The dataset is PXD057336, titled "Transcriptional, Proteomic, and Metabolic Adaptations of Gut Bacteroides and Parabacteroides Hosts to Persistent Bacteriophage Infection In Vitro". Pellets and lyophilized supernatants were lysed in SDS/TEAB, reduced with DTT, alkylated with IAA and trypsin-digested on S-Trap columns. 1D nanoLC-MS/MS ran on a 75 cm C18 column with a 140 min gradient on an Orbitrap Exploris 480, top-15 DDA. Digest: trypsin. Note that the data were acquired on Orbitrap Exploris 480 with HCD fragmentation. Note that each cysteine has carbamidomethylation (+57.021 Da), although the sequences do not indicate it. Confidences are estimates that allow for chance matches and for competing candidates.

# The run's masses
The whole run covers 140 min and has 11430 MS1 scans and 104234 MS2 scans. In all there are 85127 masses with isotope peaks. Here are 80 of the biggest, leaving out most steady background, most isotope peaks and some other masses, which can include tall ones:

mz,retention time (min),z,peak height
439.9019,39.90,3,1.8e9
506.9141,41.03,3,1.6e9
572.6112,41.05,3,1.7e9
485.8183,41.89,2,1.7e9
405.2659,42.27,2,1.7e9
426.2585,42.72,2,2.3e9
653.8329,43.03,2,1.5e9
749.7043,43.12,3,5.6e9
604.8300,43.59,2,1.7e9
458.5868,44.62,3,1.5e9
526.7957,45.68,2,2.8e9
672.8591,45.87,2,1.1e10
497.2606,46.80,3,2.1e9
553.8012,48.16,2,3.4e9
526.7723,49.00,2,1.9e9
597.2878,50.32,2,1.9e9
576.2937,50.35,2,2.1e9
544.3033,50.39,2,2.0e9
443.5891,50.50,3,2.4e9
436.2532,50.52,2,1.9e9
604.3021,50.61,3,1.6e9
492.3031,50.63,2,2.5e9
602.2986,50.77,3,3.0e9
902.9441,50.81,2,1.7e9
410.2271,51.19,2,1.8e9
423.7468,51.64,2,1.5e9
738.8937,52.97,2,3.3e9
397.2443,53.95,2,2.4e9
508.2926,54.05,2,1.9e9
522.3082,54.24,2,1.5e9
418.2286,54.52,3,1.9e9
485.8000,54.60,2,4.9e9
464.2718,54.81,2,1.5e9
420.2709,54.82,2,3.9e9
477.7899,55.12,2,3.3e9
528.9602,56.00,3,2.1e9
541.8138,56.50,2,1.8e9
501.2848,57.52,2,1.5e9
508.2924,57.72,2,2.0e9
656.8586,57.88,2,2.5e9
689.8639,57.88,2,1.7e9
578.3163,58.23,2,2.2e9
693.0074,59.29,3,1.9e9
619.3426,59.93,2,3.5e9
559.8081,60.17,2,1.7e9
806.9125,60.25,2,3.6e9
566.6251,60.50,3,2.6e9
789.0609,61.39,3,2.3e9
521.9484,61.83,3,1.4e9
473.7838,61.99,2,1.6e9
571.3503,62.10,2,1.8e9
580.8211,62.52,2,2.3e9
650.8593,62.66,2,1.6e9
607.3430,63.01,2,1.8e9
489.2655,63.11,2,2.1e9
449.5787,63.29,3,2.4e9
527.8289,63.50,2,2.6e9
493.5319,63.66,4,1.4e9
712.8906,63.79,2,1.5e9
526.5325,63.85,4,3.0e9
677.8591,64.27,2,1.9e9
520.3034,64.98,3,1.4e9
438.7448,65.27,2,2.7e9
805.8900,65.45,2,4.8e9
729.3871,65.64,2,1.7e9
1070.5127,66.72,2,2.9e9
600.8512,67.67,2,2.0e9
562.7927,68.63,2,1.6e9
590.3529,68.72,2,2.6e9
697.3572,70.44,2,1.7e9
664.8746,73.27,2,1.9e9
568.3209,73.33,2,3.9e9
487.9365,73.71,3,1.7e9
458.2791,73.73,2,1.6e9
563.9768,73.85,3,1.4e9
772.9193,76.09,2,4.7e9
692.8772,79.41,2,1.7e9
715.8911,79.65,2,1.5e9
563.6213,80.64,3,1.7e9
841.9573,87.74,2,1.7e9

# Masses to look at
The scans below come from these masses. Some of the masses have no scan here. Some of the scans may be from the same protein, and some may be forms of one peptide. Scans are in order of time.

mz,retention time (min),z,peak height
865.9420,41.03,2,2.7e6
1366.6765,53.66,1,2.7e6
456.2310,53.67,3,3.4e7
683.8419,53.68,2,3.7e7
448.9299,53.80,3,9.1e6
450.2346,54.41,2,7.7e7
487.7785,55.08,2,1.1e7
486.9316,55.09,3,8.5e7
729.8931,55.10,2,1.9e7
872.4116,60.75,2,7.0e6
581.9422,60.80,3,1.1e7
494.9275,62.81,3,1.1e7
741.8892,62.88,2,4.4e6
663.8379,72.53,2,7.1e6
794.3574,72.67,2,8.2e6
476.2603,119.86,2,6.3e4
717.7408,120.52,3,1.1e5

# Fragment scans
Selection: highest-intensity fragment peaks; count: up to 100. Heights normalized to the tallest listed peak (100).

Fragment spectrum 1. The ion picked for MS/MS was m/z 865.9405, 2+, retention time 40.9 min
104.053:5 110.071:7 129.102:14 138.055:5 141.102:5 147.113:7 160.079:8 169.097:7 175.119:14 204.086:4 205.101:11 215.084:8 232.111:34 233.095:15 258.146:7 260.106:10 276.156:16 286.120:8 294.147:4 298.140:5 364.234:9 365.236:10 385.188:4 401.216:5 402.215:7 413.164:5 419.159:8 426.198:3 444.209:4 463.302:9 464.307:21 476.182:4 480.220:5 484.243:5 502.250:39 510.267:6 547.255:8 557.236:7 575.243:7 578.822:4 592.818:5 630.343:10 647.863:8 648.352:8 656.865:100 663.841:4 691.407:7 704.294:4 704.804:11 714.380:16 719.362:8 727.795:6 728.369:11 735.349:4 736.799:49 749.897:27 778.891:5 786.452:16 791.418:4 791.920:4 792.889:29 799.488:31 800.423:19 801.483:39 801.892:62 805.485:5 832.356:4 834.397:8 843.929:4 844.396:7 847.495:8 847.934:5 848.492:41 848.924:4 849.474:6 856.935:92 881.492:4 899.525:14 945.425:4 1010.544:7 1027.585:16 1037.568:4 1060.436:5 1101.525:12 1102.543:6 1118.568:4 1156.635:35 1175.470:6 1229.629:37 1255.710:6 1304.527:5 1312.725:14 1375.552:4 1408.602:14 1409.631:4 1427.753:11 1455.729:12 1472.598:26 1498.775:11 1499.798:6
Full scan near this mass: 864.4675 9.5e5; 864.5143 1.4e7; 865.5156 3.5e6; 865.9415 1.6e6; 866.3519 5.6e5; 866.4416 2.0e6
Annotation:
104.053 → imm M
129.102 → y1-H2O
147.113 → y1
205.101 → a2
215.084 → b2-H2O
233.095 → b2
258.146 → y2-H2O
276.156 → y2
286.120 → b3-H2O
419.159 → b4
476.182 → b5
484.243 → y4-H2O
502.250 → y4
547.255 → a6
557.236 → b6-H2O
575.243 → b6
578.822 → y9^2
630.343 → y5
647.863 → y11-H2O^2
648.352 → y11-NH3^2
656.865 → y11^2
663.841 → b12^2
704.294 → b7
714.380 → y12^2
719.362 → b13-H2O^2
728.369 → b13^2
749.897 → y13^2
786.452 → y6
791.418 → y14-H2O^2
791.920 → y14-NH3^2
792.889 → b14^2
800.423 → y14^2
832.356 → b8
856.935 → p-H2O^2
899.525 → y7
945.425 → b9
1027.585 → y8
1101.525 → b10
1156.635 → y9
1229.629 → b11
1255.710 → y10
1312.725 → y11
1427.753 → y12
1455.729 → b13
1498.775 → y13
Top hit: MTADGVEQLRKPEEK
ID confidence: almost certain, 99%
Could also be: none close
Source protein: Amidophosphoribosyltransferase (DWX27_04590, A0A3E4IDD2, Bacteroides intestinalis)

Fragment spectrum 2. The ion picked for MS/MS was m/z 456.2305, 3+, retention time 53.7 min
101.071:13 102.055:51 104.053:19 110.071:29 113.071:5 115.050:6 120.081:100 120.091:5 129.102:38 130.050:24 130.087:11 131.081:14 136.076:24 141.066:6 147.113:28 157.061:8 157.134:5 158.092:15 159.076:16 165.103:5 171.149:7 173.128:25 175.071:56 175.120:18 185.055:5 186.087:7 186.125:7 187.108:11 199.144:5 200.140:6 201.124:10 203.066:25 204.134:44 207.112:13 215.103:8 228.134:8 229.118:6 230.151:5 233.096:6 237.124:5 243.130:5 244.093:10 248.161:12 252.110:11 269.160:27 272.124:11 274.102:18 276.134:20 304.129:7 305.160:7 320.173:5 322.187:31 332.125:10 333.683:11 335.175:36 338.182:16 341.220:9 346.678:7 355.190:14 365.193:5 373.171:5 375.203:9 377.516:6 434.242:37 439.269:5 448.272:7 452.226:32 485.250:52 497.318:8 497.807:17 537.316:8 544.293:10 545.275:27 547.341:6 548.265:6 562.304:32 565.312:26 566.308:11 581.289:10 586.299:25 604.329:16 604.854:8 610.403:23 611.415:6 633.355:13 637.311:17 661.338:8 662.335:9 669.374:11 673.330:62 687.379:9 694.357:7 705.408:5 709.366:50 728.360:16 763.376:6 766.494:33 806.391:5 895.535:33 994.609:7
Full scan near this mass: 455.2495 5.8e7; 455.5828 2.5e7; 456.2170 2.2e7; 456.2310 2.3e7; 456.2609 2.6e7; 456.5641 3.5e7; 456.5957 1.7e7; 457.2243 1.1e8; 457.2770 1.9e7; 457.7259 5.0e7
Annotation:
102.055 → imm E
110.071 → imm H
120.081 → imm F
136.076 → imm Y
158.092 → y1-NH3
173.128 → a2
175.120 → y1
201.124 → b2
243.130 → y3^2
305.160 → y2-NH3
320.173 → b3-H2O
322.187 → y2
338.182 → b3
365.193 → int IHN
452.226 → b4
485.250 → y3
537.316 → a5
565.312 → b5
586.299 → y4
673.330 → y5
694.357 → b6
763.376 → b7-H2O
Top hit: SIHNLESTYFR
ID confidence: almost certain, 99%
Could also be: none close
Source protein: Amidophosphoribosyltransferase (DWX27_04590, A0A3E4IDD2, Bacteroides intestinalis)
Apparently also in the isolation window: TGDVVEGVIRPPK (3+, m/z 456.26): y1 147.113, b2 159.076, b3 274.102, y3 341.220, b4 373.171, y4 497.318, y5 610.403, y7 766.494, y8 895.535, y9 994.609

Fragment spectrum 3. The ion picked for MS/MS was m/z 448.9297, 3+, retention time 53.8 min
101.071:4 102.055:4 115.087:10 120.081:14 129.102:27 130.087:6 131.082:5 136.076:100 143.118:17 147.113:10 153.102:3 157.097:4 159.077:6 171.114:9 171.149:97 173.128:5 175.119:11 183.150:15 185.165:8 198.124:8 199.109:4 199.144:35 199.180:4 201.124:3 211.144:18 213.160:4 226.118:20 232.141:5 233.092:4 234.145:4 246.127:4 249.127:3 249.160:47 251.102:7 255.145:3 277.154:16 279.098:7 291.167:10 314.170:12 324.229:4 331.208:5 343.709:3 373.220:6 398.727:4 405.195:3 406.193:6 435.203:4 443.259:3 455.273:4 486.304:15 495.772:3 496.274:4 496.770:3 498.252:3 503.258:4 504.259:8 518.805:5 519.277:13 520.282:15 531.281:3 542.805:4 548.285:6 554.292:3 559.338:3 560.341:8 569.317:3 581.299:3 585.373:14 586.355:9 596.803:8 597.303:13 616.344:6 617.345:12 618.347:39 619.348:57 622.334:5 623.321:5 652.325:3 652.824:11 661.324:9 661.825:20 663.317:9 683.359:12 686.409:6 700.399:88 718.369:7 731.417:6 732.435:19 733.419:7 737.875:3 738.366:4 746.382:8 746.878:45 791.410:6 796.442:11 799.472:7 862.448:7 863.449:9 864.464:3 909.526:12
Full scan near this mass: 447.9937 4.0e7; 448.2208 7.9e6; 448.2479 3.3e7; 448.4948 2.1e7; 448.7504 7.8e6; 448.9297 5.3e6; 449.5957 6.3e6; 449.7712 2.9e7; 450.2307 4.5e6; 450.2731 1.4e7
Annotation:
101.071 → imm Q
175.119 → y1
198.124 → a2
226.118 → b2
232.141 → y2
398.727 → y7^2
443.259 → p-NH3^3
455.273 → y8^2
560.341 → y10^2
569.317 → y5
683.359 → y6
796.442 → y7
909.526 → y8
Top hit: PQPIIINSHLGR
ID confidence: about even, 60%
Could also be: none close
Source protein: Amidophosphoribosyltransferase (DWX27_04590, A0A3E4IDD2, Bacteroides intestinalis), if the peptide is right

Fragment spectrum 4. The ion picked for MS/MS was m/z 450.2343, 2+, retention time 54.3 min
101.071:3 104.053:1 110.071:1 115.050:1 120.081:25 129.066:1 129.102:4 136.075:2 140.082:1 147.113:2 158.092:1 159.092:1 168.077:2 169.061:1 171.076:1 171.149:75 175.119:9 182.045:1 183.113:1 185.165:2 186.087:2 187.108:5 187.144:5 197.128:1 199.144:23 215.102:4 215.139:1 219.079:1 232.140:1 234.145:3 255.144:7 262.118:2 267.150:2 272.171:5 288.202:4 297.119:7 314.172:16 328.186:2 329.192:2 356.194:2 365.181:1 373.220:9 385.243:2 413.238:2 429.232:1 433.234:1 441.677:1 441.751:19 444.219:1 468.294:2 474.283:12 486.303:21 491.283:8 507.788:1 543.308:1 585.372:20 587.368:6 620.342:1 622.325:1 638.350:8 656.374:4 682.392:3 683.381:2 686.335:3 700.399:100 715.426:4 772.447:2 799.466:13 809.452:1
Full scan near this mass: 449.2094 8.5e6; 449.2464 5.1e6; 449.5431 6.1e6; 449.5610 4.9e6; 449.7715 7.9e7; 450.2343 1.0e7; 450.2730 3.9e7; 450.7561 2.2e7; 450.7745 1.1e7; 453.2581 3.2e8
Annotation:
115.050 → b2
120.081 → imm F
129.102 → y1-H2O
147.113 → y1
234.145 → y2
262.118 → b3
491.283 → y5
620.342 → y6-H2O
638.350 → y6
Top hit: GGFFGTVSK
ID confidence: highly likely, 90%
Could also be: none close
Source protein: Amidophosphoribosyltransferase (DWX27_04590, A0A3E4IDD2, Bacteroides intestinalis)
Apparently also in the isolation window: VVDVLTPR (2+, m/z 449.77): y1 175.119, b2 199.144, y2 272.171, b3 314.172, y3 373.220, b4 413.238, y4 486.303, y5 585.372, y6 700.399, y7 799.466

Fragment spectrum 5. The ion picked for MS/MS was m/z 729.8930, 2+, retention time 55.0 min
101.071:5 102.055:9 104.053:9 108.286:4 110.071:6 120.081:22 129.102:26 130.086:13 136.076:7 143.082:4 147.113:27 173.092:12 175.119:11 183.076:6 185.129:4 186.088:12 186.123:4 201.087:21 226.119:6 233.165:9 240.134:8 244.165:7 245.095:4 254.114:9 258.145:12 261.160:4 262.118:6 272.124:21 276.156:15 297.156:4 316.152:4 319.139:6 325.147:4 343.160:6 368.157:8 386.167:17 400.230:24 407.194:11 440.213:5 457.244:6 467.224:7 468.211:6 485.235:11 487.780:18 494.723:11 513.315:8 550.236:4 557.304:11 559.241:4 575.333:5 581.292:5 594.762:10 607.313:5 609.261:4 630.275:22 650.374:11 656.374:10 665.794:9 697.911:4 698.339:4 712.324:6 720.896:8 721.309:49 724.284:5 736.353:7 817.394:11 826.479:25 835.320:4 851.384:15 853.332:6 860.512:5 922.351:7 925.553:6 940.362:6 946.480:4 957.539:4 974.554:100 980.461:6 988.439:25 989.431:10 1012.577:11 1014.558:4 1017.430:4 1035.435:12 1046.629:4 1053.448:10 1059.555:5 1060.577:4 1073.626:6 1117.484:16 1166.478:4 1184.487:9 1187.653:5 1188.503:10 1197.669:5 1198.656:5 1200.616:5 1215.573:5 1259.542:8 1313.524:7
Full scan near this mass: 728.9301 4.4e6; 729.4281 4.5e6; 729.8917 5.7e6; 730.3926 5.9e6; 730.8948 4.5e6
Annotation:
101.071 → imm Q
102.055 → a1
110.071 → imm H
173.092 → a2
175.119 → y1
183.076 → b2-H2O
201.087 → b2
254.114 → b3-H2O
272.124 → b3
368.157 → b4-H2O
386.167 → b4
400.230 → y3
457.244 → a5
467.224 → b5-H2O
468.211 → b5-NH3
485.235 → b5
487.780 → y8^2
513.315 → y4
575.333 → int PNIHL
650.374 → y5
720.896 → p-H2O^2
946.480 → b9
974.554 → y8
1059.555 → b10
1073.626 → y9
Top hit: EAANVPNIHLPQR
ID confidence: almost certain, 99%
Could also be: none close
Source protein: Bbp37 (DWX27_11600, A0A3E4KTN1, Bacteroides intestinalis)
Apparently also in the isolation window: FNGQSVGIVANQPK (2+, m/z 729.88): y1 147.113, y2 244.165, b2 262.118, b3 319.139, y5 557.304, y6 656.374, y8 826.479, y9 925.553, y10 1012.577

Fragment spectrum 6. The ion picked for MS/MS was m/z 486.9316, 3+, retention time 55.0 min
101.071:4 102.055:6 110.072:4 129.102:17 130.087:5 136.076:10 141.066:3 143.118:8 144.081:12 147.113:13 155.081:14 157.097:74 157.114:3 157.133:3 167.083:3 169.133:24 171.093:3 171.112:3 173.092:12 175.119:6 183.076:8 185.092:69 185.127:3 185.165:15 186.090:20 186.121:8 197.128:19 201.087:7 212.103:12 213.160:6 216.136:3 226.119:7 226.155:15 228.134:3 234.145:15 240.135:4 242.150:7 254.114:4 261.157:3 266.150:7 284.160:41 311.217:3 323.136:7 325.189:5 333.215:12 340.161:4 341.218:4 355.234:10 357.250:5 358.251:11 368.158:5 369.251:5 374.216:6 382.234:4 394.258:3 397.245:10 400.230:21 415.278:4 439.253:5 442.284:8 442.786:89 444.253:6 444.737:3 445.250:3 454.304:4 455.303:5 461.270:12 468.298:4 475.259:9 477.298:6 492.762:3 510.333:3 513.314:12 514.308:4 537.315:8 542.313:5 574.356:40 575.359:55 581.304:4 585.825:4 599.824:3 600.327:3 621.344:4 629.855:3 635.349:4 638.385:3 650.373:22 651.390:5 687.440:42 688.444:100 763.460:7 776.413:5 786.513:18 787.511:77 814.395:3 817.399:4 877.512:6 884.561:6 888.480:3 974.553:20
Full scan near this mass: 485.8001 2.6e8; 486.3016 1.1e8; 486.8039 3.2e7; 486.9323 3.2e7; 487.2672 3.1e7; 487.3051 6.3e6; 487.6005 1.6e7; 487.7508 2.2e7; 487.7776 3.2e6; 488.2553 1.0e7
The same neutral mass as scan 5, at another charge and at about the same time. Shared peaks include scan 5's b2, y1, y3, y4, y5 and y8.
Annotation:
101.071 → imm Q
102.055 → a1
110.072 → imm H
173.092 → a2
175.119 → y1
183.076 → b2-H2O
201.087 → b2
254.114 → b3-H2O
368.158 → b4-H2O
382.234 → y6^2
400.230 → y3
439.253 → y7^2
513.314 → y4
537.315 → y9^2
585.825 → y10-NH3^2
621.344 → y11-NH3^2
629.855 → y11^2
650.373 → y5
763.460 → y6
974.553 → y8
Top hit: EAANVPNIHLPQR
ID confidence: highly likely, 90%
Could also be: none close
Source protein: Bbp37 (DWX27_11600, A0A3E4KTN1, Bacteroides intestinalis)
Apparently also in the isolation window: SPVILQVSK (2+, m/z 485.80): y1 147.113, b2 185.092, y2 234.145, b3 284.160, y3 333.215, b4 397.245, y4 461.270, b5 510.333, y5 574.356, b6 638.385, y6 687.440, y7 786.513

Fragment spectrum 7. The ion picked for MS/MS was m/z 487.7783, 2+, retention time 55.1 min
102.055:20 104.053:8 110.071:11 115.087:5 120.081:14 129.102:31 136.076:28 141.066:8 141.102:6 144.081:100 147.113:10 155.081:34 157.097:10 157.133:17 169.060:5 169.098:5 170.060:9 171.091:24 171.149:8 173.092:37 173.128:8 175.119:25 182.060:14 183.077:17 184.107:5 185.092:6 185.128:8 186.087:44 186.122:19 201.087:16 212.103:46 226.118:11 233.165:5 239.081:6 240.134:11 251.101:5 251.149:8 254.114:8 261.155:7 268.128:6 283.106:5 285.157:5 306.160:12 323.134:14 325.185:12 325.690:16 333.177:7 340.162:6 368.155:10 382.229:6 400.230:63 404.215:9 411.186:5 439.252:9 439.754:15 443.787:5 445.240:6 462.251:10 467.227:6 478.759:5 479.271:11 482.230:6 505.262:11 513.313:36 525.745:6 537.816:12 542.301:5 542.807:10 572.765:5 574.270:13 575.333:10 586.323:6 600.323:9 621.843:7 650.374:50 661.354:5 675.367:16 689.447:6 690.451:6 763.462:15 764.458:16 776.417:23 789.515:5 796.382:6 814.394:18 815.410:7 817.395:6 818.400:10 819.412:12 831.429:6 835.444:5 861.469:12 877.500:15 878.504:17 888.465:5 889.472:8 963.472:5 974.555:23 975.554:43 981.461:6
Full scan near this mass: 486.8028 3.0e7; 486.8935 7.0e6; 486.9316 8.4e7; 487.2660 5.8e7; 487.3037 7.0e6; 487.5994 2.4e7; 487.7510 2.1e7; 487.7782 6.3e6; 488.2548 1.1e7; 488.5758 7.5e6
Compared with scan 5, the neutral mass is about 484.23 Da lighter. The two peak together, so the shorter may have broken off the longer in the ion source. The peaks in common include scan 5's y1, y3, y4 and y5. Shifted by that mass: scan 5's b9 to 462.251 (b4 here), b10 to 575.333 (b5 here).
Annotation:
110.071 → imm H
175.119 → y1
184.107 → a2
212.103 → b2
325.185 → b3
325.690 → y5^2
382.229 → y6^2
400.230 → y3
439.252 → y7^2
462.251 → b4
479.271 → p-NH3^2
513.313 → y4
575.333 → b5
650.374 → y5
763.462 → y6
877.500 → y7
974.555 → p
Top hit: PNIHLPQR
ID confidence: almost certain, 99%
Could also be: none close
Source protein: Bbp37 (DWX27_11600, A0A3E4KTN1, Bacteroides intestinalis)

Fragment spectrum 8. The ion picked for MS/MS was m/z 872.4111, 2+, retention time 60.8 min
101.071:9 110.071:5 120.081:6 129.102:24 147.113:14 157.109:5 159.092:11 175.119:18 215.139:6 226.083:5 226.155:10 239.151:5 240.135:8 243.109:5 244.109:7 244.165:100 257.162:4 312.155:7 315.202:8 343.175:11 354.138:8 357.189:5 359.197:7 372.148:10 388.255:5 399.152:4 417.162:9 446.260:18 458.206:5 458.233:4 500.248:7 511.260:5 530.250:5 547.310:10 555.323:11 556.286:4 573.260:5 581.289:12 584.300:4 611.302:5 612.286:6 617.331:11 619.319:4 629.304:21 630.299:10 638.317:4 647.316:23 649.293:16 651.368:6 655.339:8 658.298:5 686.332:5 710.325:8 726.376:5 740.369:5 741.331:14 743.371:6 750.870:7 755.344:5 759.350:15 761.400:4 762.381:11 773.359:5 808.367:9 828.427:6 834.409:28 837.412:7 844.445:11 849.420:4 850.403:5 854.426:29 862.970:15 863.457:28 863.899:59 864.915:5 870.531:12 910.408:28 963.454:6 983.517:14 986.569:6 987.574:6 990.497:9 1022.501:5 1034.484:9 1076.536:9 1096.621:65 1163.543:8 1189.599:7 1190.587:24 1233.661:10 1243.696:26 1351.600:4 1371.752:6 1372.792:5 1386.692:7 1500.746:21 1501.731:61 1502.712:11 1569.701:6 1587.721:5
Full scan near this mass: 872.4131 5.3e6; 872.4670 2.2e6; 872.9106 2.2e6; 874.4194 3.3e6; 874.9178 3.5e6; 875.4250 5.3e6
Annotation:
120.081 → imm F
157.109 → y1-H2O
175.119 → y1
573.260 → b11-H2O^2
581.289 → y5
710.325 → y6
741.331 → b14-NH3^2
834.409 → b8
863.899 → p-NH3^2
910.408 → y8
1034.484 → b10
1163.543 → b11
1351.600 → b13
1569.701 → b15
1587.721 → y15
Top hit: RGGLATYDAEEGMFAR
ID confidence: highly likely, 90%
Could also be: none close
Source protein: Amidophosphoribosyltransferase (DWX27_04590, A0A3E4IDD2, Bacteroides intestinalis)
Apparently also in the isolation window: ENQKFPEPIITPTTK (2+, m/z 871.97): y1 147.113, y4 446.260, b4 500.248, y5 547.310, b5 647.316, y8 870.531, y10 1096.621, y11 1243.696

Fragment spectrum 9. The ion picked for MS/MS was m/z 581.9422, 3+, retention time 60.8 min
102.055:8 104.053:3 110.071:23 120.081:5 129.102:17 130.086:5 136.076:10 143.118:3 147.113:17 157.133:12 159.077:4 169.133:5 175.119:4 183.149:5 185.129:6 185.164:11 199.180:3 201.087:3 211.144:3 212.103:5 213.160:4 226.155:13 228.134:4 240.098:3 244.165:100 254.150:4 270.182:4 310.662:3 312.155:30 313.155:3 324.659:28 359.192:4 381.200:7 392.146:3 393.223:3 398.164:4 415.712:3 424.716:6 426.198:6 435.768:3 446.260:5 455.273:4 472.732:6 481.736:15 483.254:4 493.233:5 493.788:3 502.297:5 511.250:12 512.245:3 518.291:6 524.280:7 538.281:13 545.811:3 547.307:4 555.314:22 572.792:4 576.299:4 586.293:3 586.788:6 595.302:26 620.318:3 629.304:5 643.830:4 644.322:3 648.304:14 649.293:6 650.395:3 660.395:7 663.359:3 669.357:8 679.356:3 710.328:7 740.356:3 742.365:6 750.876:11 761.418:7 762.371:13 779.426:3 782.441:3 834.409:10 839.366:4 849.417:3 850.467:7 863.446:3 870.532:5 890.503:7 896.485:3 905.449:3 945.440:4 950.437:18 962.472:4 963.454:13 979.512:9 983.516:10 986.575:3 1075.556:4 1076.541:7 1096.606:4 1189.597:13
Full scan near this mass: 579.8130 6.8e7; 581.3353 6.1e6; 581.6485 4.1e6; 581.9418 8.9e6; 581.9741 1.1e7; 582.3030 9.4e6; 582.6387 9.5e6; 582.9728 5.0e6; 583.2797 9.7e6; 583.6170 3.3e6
The same neutral mass as scan 8, at another charge and at about the same time. Shared peaks include that scan's b8, y1 and y6.
Annotation:
102.055 → imm E
104.053 → imm M
120.081 → imm F
136.076 → imm Y
175.119 → y1
393.223 → y3
455.273 → b5
710.328 → y6
834.409 → b8
839.366 → y7
905.449 → b9
Top hit: RGGLATYDAEEGMFAR
ID confidence: highly likely, 90%
Could also be: none close
Source protein: Amidophosphoribosyltransferase (DWX27_04590, A0A3E4IDD2, Bacteroides intestinalis)

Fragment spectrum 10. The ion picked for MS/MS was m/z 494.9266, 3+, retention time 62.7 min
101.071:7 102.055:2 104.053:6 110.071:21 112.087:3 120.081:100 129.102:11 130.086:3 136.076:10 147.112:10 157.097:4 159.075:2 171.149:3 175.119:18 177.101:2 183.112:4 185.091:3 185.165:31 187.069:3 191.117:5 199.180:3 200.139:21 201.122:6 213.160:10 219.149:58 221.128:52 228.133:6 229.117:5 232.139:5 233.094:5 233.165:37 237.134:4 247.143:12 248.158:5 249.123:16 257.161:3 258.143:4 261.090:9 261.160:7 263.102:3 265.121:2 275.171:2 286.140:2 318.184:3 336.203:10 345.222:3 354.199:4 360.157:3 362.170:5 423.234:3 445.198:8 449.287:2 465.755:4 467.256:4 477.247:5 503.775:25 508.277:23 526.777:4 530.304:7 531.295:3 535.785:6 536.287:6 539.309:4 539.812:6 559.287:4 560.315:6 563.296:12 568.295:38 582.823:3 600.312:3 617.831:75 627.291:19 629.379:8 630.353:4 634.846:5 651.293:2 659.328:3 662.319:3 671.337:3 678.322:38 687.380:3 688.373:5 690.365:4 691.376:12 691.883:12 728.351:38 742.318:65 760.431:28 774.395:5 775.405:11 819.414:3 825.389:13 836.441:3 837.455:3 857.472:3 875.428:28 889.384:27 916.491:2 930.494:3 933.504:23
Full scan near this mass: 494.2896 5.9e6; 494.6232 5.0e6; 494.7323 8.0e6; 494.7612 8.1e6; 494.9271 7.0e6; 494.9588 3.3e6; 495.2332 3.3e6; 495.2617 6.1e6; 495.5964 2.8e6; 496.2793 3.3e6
Annotation:
102.055 → imm E
112.087 → imm R-NH3
120.081 → imm F
136.076 → imm Y
175.119 → y1
221.128 → a2
249.123 → b2
286.140 → int VEG
354.199 → y5^2
503.775 → y8^2
559.287 → y9-H2O^2
568.295 → y9^2
617.831 → y10^2
690.365 → y5-NH3
819.414 → y6-NH3
836.441 → y6
Top hit: TFVEGIENVYRR
ID confidence: almost certain, 99%
Could also be: none close
Source protein: Amidophosphoribosyltransferase (DWX27_04590, A0A3E4IDD2, Bacteroides intestinalis)
Apparently also in the isolation window: IFGYPYTK (2+, m/z 494.76): y1 147.112, y2 248.158, b2 261.160, b3 318.184, y4 508.277, y5 671.337, y7 875.428

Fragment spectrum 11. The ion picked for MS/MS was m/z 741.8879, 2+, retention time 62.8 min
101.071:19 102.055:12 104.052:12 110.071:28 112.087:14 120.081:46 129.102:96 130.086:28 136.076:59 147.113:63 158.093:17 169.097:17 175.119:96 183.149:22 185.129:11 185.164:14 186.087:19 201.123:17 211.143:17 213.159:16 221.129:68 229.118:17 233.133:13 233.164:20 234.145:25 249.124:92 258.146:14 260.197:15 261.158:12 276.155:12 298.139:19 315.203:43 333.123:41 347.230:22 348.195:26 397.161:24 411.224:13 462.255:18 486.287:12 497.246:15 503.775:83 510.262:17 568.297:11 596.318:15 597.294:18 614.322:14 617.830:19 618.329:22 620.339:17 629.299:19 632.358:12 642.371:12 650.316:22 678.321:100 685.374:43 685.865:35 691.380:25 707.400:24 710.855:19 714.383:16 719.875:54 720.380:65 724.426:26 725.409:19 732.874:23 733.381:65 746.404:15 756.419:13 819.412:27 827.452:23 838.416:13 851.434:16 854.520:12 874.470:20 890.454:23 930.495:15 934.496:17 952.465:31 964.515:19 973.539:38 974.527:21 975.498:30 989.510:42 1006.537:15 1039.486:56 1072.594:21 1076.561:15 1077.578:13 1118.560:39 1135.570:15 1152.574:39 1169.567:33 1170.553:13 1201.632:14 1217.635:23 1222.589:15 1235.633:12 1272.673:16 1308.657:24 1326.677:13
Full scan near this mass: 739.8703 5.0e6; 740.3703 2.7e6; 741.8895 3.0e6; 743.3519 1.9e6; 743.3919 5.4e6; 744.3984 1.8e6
Same neutral mass as scan 10, in a different charge state and at about the same time. Recurring here: scan 10's b2, y1, y8^2, y9^2 and y10^2.
Annotation:
102.055 → imm E
112.087 → imm R-NH3
120.081 → imm F
136.076 → imm Y
158.093 → y1-NH3
175.119 → y1
221.129 → a2
249.124 → b2
348.195 → b3
503.775 → y8^2
568.297 → y9^2
617.830 → y10^2
618.329 → y10^2 M+1
707.400 → y5
732.874 → p-H2O^2
733.381 → p-NH3^2
819.412 → y6-NH3
989.510 → b9
1006.537 → y8
1118.560 → y9-NH3
1135.570 → y9
1152.574 → b10
1217.635 → y10-NH3
1308.657 → b11
Top hit: TFVEGIENVYRR
ID confidence: almost certain, 99%
Could also be: none close
Source protein: Amidophosphoribosyltransferase (DWX27_04590, A0A3E4IDD2, Bacteroides intestinalis)
Apparently also in the isolation window: LPAEVVQNGISVEK (2+, m/z 741.91): y1 147.113, b2 211.143, y2 276.155, b4 411.224, y4 462.255, y6 632.358, y7 746.404, y10 1072.594, y12 1272.673

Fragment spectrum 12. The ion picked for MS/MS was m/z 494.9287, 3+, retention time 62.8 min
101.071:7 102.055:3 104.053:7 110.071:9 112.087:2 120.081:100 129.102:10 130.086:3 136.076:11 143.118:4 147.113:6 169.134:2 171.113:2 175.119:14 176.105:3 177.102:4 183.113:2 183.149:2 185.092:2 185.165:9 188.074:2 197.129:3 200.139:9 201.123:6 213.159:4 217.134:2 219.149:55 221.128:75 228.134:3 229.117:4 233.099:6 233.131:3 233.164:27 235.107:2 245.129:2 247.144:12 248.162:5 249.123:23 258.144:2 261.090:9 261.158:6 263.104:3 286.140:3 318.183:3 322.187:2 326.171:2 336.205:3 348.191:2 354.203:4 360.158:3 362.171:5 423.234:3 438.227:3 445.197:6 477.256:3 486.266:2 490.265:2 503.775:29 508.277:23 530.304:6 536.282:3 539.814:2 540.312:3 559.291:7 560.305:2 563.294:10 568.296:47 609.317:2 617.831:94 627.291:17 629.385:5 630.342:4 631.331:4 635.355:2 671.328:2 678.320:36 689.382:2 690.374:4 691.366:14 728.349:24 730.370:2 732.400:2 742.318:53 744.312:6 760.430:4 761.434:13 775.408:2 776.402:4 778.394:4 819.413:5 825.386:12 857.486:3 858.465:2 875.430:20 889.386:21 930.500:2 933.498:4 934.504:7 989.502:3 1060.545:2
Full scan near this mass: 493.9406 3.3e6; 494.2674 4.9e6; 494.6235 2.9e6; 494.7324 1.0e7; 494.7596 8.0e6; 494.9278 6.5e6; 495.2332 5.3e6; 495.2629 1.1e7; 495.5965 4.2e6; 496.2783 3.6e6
The same neutral mass as scan 11, in a different charge state and at about the same time. Recurring here: that scan's b2, b3, b9, y1, y8^2, y9^2 and y10^2.
Annotation:
102.055 → imm E
112.087 → imm R-NH3
120.081 → imm F
136.076 → imm Y
143.118 → int GI-CO
171.113 → int GI
175.119 → y1
201.123 → int VE-CO
221.128 → a2
229.117 → int VE
249.123 → b2
286.140 → int VEG
348.191 → b3
354.203 → y5^2
477.256 → y3-NH3
503.775 → y8^2
559.291 → y9-H2O^2
568.296 → y9^2
609.317 → y10-NH3^2
617.831 → y10^2
690.374 → y5-NH3
691.366 → y11^2
819.413 → y6-NH3
989.502 → b9
Top hit: TFVEGIENVYRR
ID confidence: almost certain, 99%
Could also be: none close
Source protein: Amidophosphoribosyltransferase (DWX27_04590, A0A3E4IDD2, Bacteroides intestinalis)
Apparently also in the isolation window: VFDGM[Oxidation]TFR (2+, m/z 494.73): b2 247.144, y2 322.187, b3 362.171, y3 423.234, y5 627.291, y6 742.318, y7 889.386

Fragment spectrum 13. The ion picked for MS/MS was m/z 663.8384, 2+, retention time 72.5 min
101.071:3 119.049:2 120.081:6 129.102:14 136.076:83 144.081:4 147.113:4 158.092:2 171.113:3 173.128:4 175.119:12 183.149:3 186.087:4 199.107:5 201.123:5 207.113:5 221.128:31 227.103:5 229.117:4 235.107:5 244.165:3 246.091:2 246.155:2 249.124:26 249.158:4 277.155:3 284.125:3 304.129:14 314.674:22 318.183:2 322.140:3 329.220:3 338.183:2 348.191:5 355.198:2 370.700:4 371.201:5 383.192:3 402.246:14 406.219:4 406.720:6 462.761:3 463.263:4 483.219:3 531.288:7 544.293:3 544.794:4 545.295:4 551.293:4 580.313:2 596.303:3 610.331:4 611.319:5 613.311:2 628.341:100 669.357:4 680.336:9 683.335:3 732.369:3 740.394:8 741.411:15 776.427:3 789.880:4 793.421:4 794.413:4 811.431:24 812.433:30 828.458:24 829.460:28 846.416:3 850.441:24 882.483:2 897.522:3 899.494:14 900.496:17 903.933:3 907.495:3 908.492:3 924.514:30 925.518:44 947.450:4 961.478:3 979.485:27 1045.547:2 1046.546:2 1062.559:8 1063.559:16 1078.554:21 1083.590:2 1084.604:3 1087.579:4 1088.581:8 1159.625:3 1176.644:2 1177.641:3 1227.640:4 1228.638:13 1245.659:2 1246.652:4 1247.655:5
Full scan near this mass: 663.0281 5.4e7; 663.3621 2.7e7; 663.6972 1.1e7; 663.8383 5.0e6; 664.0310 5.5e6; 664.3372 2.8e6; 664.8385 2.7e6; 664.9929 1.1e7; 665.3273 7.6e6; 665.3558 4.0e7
Relative to scan 10, this peptide measures about 156.10 Da lighter. Shared peaks include that scan's b2 and y1. Moved by the same mass: that scan's y6 to 680.336 (y5 here).
Annotation:
120.081 → imm F
136.076 → imm Y
158.092 → y1-NH3
175.119 → y1
221.128 → a2
249.124 → b2
338.183 → y2
348.191 → b3
551.293 → y4
613.311 → y10^2
680.336 → y5
793.421 → y6
850.441 → y7
961.478 → y8-H2O
979.485 → y8
1078.554 → y9
Top hit: TFVEGIENVYR
ID confidence: almost certain, 99%
Could also be: none close
Source protein: Amidophosphoribosyltransferase (DWX27_04590, A0A3E4IDD2, Bacteroides intestinalis)
Apparently also in the isolation window: KLSPENAAIYASLPEGVAR (3+, m/z 662.69): y2 246.155, b3 329.220, y4 402.246, y5 531.288, y6 628.341, b6 669.357, b7 740.394, b8 811.431, y8 828.458, y9 899.494, b9 924.514, y10 1062.559, b10 1087.579

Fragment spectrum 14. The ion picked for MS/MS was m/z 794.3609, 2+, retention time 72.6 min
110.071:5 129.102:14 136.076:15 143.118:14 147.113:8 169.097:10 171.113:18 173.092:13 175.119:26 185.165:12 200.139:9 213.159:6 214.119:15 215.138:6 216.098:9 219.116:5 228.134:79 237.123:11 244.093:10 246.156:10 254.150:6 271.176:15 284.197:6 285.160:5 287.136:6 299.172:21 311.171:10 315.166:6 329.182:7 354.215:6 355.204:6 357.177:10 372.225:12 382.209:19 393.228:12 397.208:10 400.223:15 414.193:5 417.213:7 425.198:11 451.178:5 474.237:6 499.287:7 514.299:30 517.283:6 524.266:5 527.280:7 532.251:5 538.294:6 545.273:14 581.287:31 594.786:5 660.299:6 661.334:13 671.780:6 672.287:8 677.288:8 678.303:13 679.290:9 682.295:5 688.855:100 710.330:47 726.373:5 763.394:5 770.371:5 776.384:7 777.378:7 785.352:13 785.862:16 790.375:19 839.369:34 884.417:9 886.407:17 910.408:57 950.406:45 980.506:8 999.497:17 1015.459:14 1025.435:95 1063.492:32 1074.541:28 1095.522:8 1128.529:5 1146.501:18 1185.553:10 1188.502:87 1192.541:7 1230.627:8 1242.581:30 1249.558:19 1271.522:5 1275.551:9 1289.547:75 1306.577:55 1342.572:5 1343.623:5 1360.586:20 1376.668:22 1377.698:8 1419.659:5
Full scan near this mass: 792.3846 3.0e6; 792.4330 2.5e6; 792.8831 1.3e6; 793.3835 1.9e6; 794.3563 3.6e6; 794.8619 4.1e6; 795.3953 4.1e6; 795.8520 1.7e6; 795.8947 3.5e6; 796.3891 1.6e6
Compared with scan 9, the neutral mass is about 156.10 Da lighter. Recurring here: scan 9's y1, y3, y6 and y7. Moved by the same mass: that scan's b5 to 299.172 (b4 here), b8 to 678.303 (b7 here).
Annotation:
136.076 → imm Y
143.118 → int GL-CO
171.113 → int GL
173.092 → int AT
175.119 → y1
200.139 → a3
228.134 → b3
246.156 → y2
271.176 → a4
299.172 → b4
372.225 → a5
382.209 → b5-H2O
393.228 → y3
400.223 → b5
524.266 → y4
545.273 → b6-H2O
581.287 → y5
660.299 → b7-H2O
672.287 → y12-NH3^2
678.303 → b7
710.330 → y6
785.352 → p-H2O^2
839.369 → y7
910.408 → y8
1025.435 → y9
1188.502 → y10
1289.547 → y11
1342.572 → b13
1360.586 → y12
Top hit: GGLATYDAEEGMFAR
ID confidence: almost certain, 99%
Could also be: none close
Source protein: Amidophosphoribosyltransferase (DWX27_04590, A0A3E4IDD2, Bacteroides intestinalis)
Apparently also in the isolation window: VNTEMMNTMIYDK (2+, m/z 795.36): y1 147.113, b2 214.119, b3 315.166, y6 770.371, y7 884.417, y8 1015.459, y9 1146.501, y10 1275.551

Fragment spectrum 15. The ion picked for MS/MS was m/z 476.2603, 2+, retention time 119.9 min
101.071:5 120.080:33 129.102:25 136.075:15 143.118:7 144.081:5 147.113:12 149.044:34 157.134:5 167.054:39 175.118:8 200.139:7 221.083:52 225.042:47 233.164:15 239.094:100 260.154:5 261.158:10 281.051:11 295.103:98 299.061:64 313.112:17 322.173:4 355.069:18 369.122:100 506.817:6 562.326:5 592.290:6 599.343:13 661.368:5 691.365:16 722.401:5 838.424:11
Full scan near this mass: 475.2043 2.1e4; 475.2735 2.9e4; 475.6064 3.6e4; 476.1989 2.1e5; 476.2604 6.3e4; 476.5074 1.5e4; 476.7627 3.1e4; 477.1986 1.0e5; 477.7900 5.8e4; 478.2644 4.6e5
Annotation: nothing assigned
Top hit: not identified

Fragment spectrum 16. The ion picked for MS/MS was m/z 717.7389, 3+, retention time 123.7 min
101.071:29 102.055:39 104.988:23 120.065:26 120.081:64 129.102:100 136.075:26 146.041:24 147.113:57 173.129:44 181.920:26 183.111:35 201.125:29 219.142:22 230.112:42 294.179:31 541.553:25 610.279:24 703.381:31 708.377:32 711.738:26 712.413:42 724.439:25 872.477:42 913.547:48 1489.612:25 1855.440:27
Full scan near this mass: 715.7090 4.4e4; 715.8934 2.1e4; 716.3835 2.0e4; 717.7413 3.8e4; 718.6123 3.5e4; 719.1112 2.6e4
Annotation: nothing assigned
Top hit: no reliable match

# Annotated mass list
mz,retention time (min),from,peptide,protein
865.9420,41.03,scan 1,MTADGVEQLRKPEEK,Amidophosphoribosyltransferase (A0A3E4IDD2)
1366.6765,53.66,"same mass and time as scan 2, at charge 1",SIHNLESTYFR,Amidophosphoribosyltransferase (A0A3E4IDD2)
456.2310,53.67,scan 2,SIHNLESTYFR,Amidophosphoribosyltransferase (A0A3E4IDD2)
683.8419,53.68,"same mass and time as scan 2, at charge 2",SIHNLESTYFR,Amidophosphoribosyltransferase (A0A3E4IDD2)
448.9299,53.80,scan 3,PQPIIINSHLGR (uncertain),"Amidophosphoribosyltransferase (A0A3E4IDD2), if the peptide is right"
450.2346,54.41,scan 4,GGFFGTVSK,Amidophosphoribosyltransferase (A0A3E4IDD2)
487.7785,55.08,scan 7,PNIHLPQR,Bbp37 (A0A3E4KTN1)
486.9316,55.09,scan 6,EAANVPNIHLPQR,Bbp37 (A0A3E4KTN1)
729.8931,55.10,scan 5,EAANVPNIHLPQR,Bbp37 (A0A3E4KTN1)
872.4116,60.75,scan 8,RGGLATYDAEEGMFAR,Amidophosphoribosyltransferase (A0A3E4IDD2)
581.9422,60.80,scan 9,RGGLATYDAEEGMFAR,Amidophosphoribosyltransferase (A0A3E4IDD2)
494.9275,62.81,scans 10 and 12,TFVEGIENVYRR,Amidophosphoribosyltransferase (A0A3E4IDD2)
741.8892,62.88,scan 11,TFVEGIENVYRR,Amidophosphoribosyltransferase (A0A3E4IDD2)
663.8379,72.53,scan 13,TFVEGIENVYR,Amidophosphoribosyltransferase (A0A3E4IDD2)
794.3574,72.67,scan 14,GGLATYDAEEGMFAR,Amidophosphoribosyltransferase (A0A3E4IDD2)
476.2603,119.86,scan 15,unlabelled,-
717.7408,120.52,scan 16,unlabelled,-

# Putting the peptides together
- Scans 1, 2, 4, 8, 9, 10, 11, 12, 13 and 14: 7 peptides of Amidophosphoribosyltransferase (DWX27_04590, A0A3E4IDD2, Bacteroides intestinalis). These scans cover residues 2-10, 31-57, 141-152 and 217-231 of its 470 residues. Scan 3 may belong here too.
- Scans 5, 6 and 7: 2 peptides of Bbp37 (DWX27_11600, A0A3E4KTN1, Bacteroides intestinalis). These scans cover residues 110-122 of its 130 residues.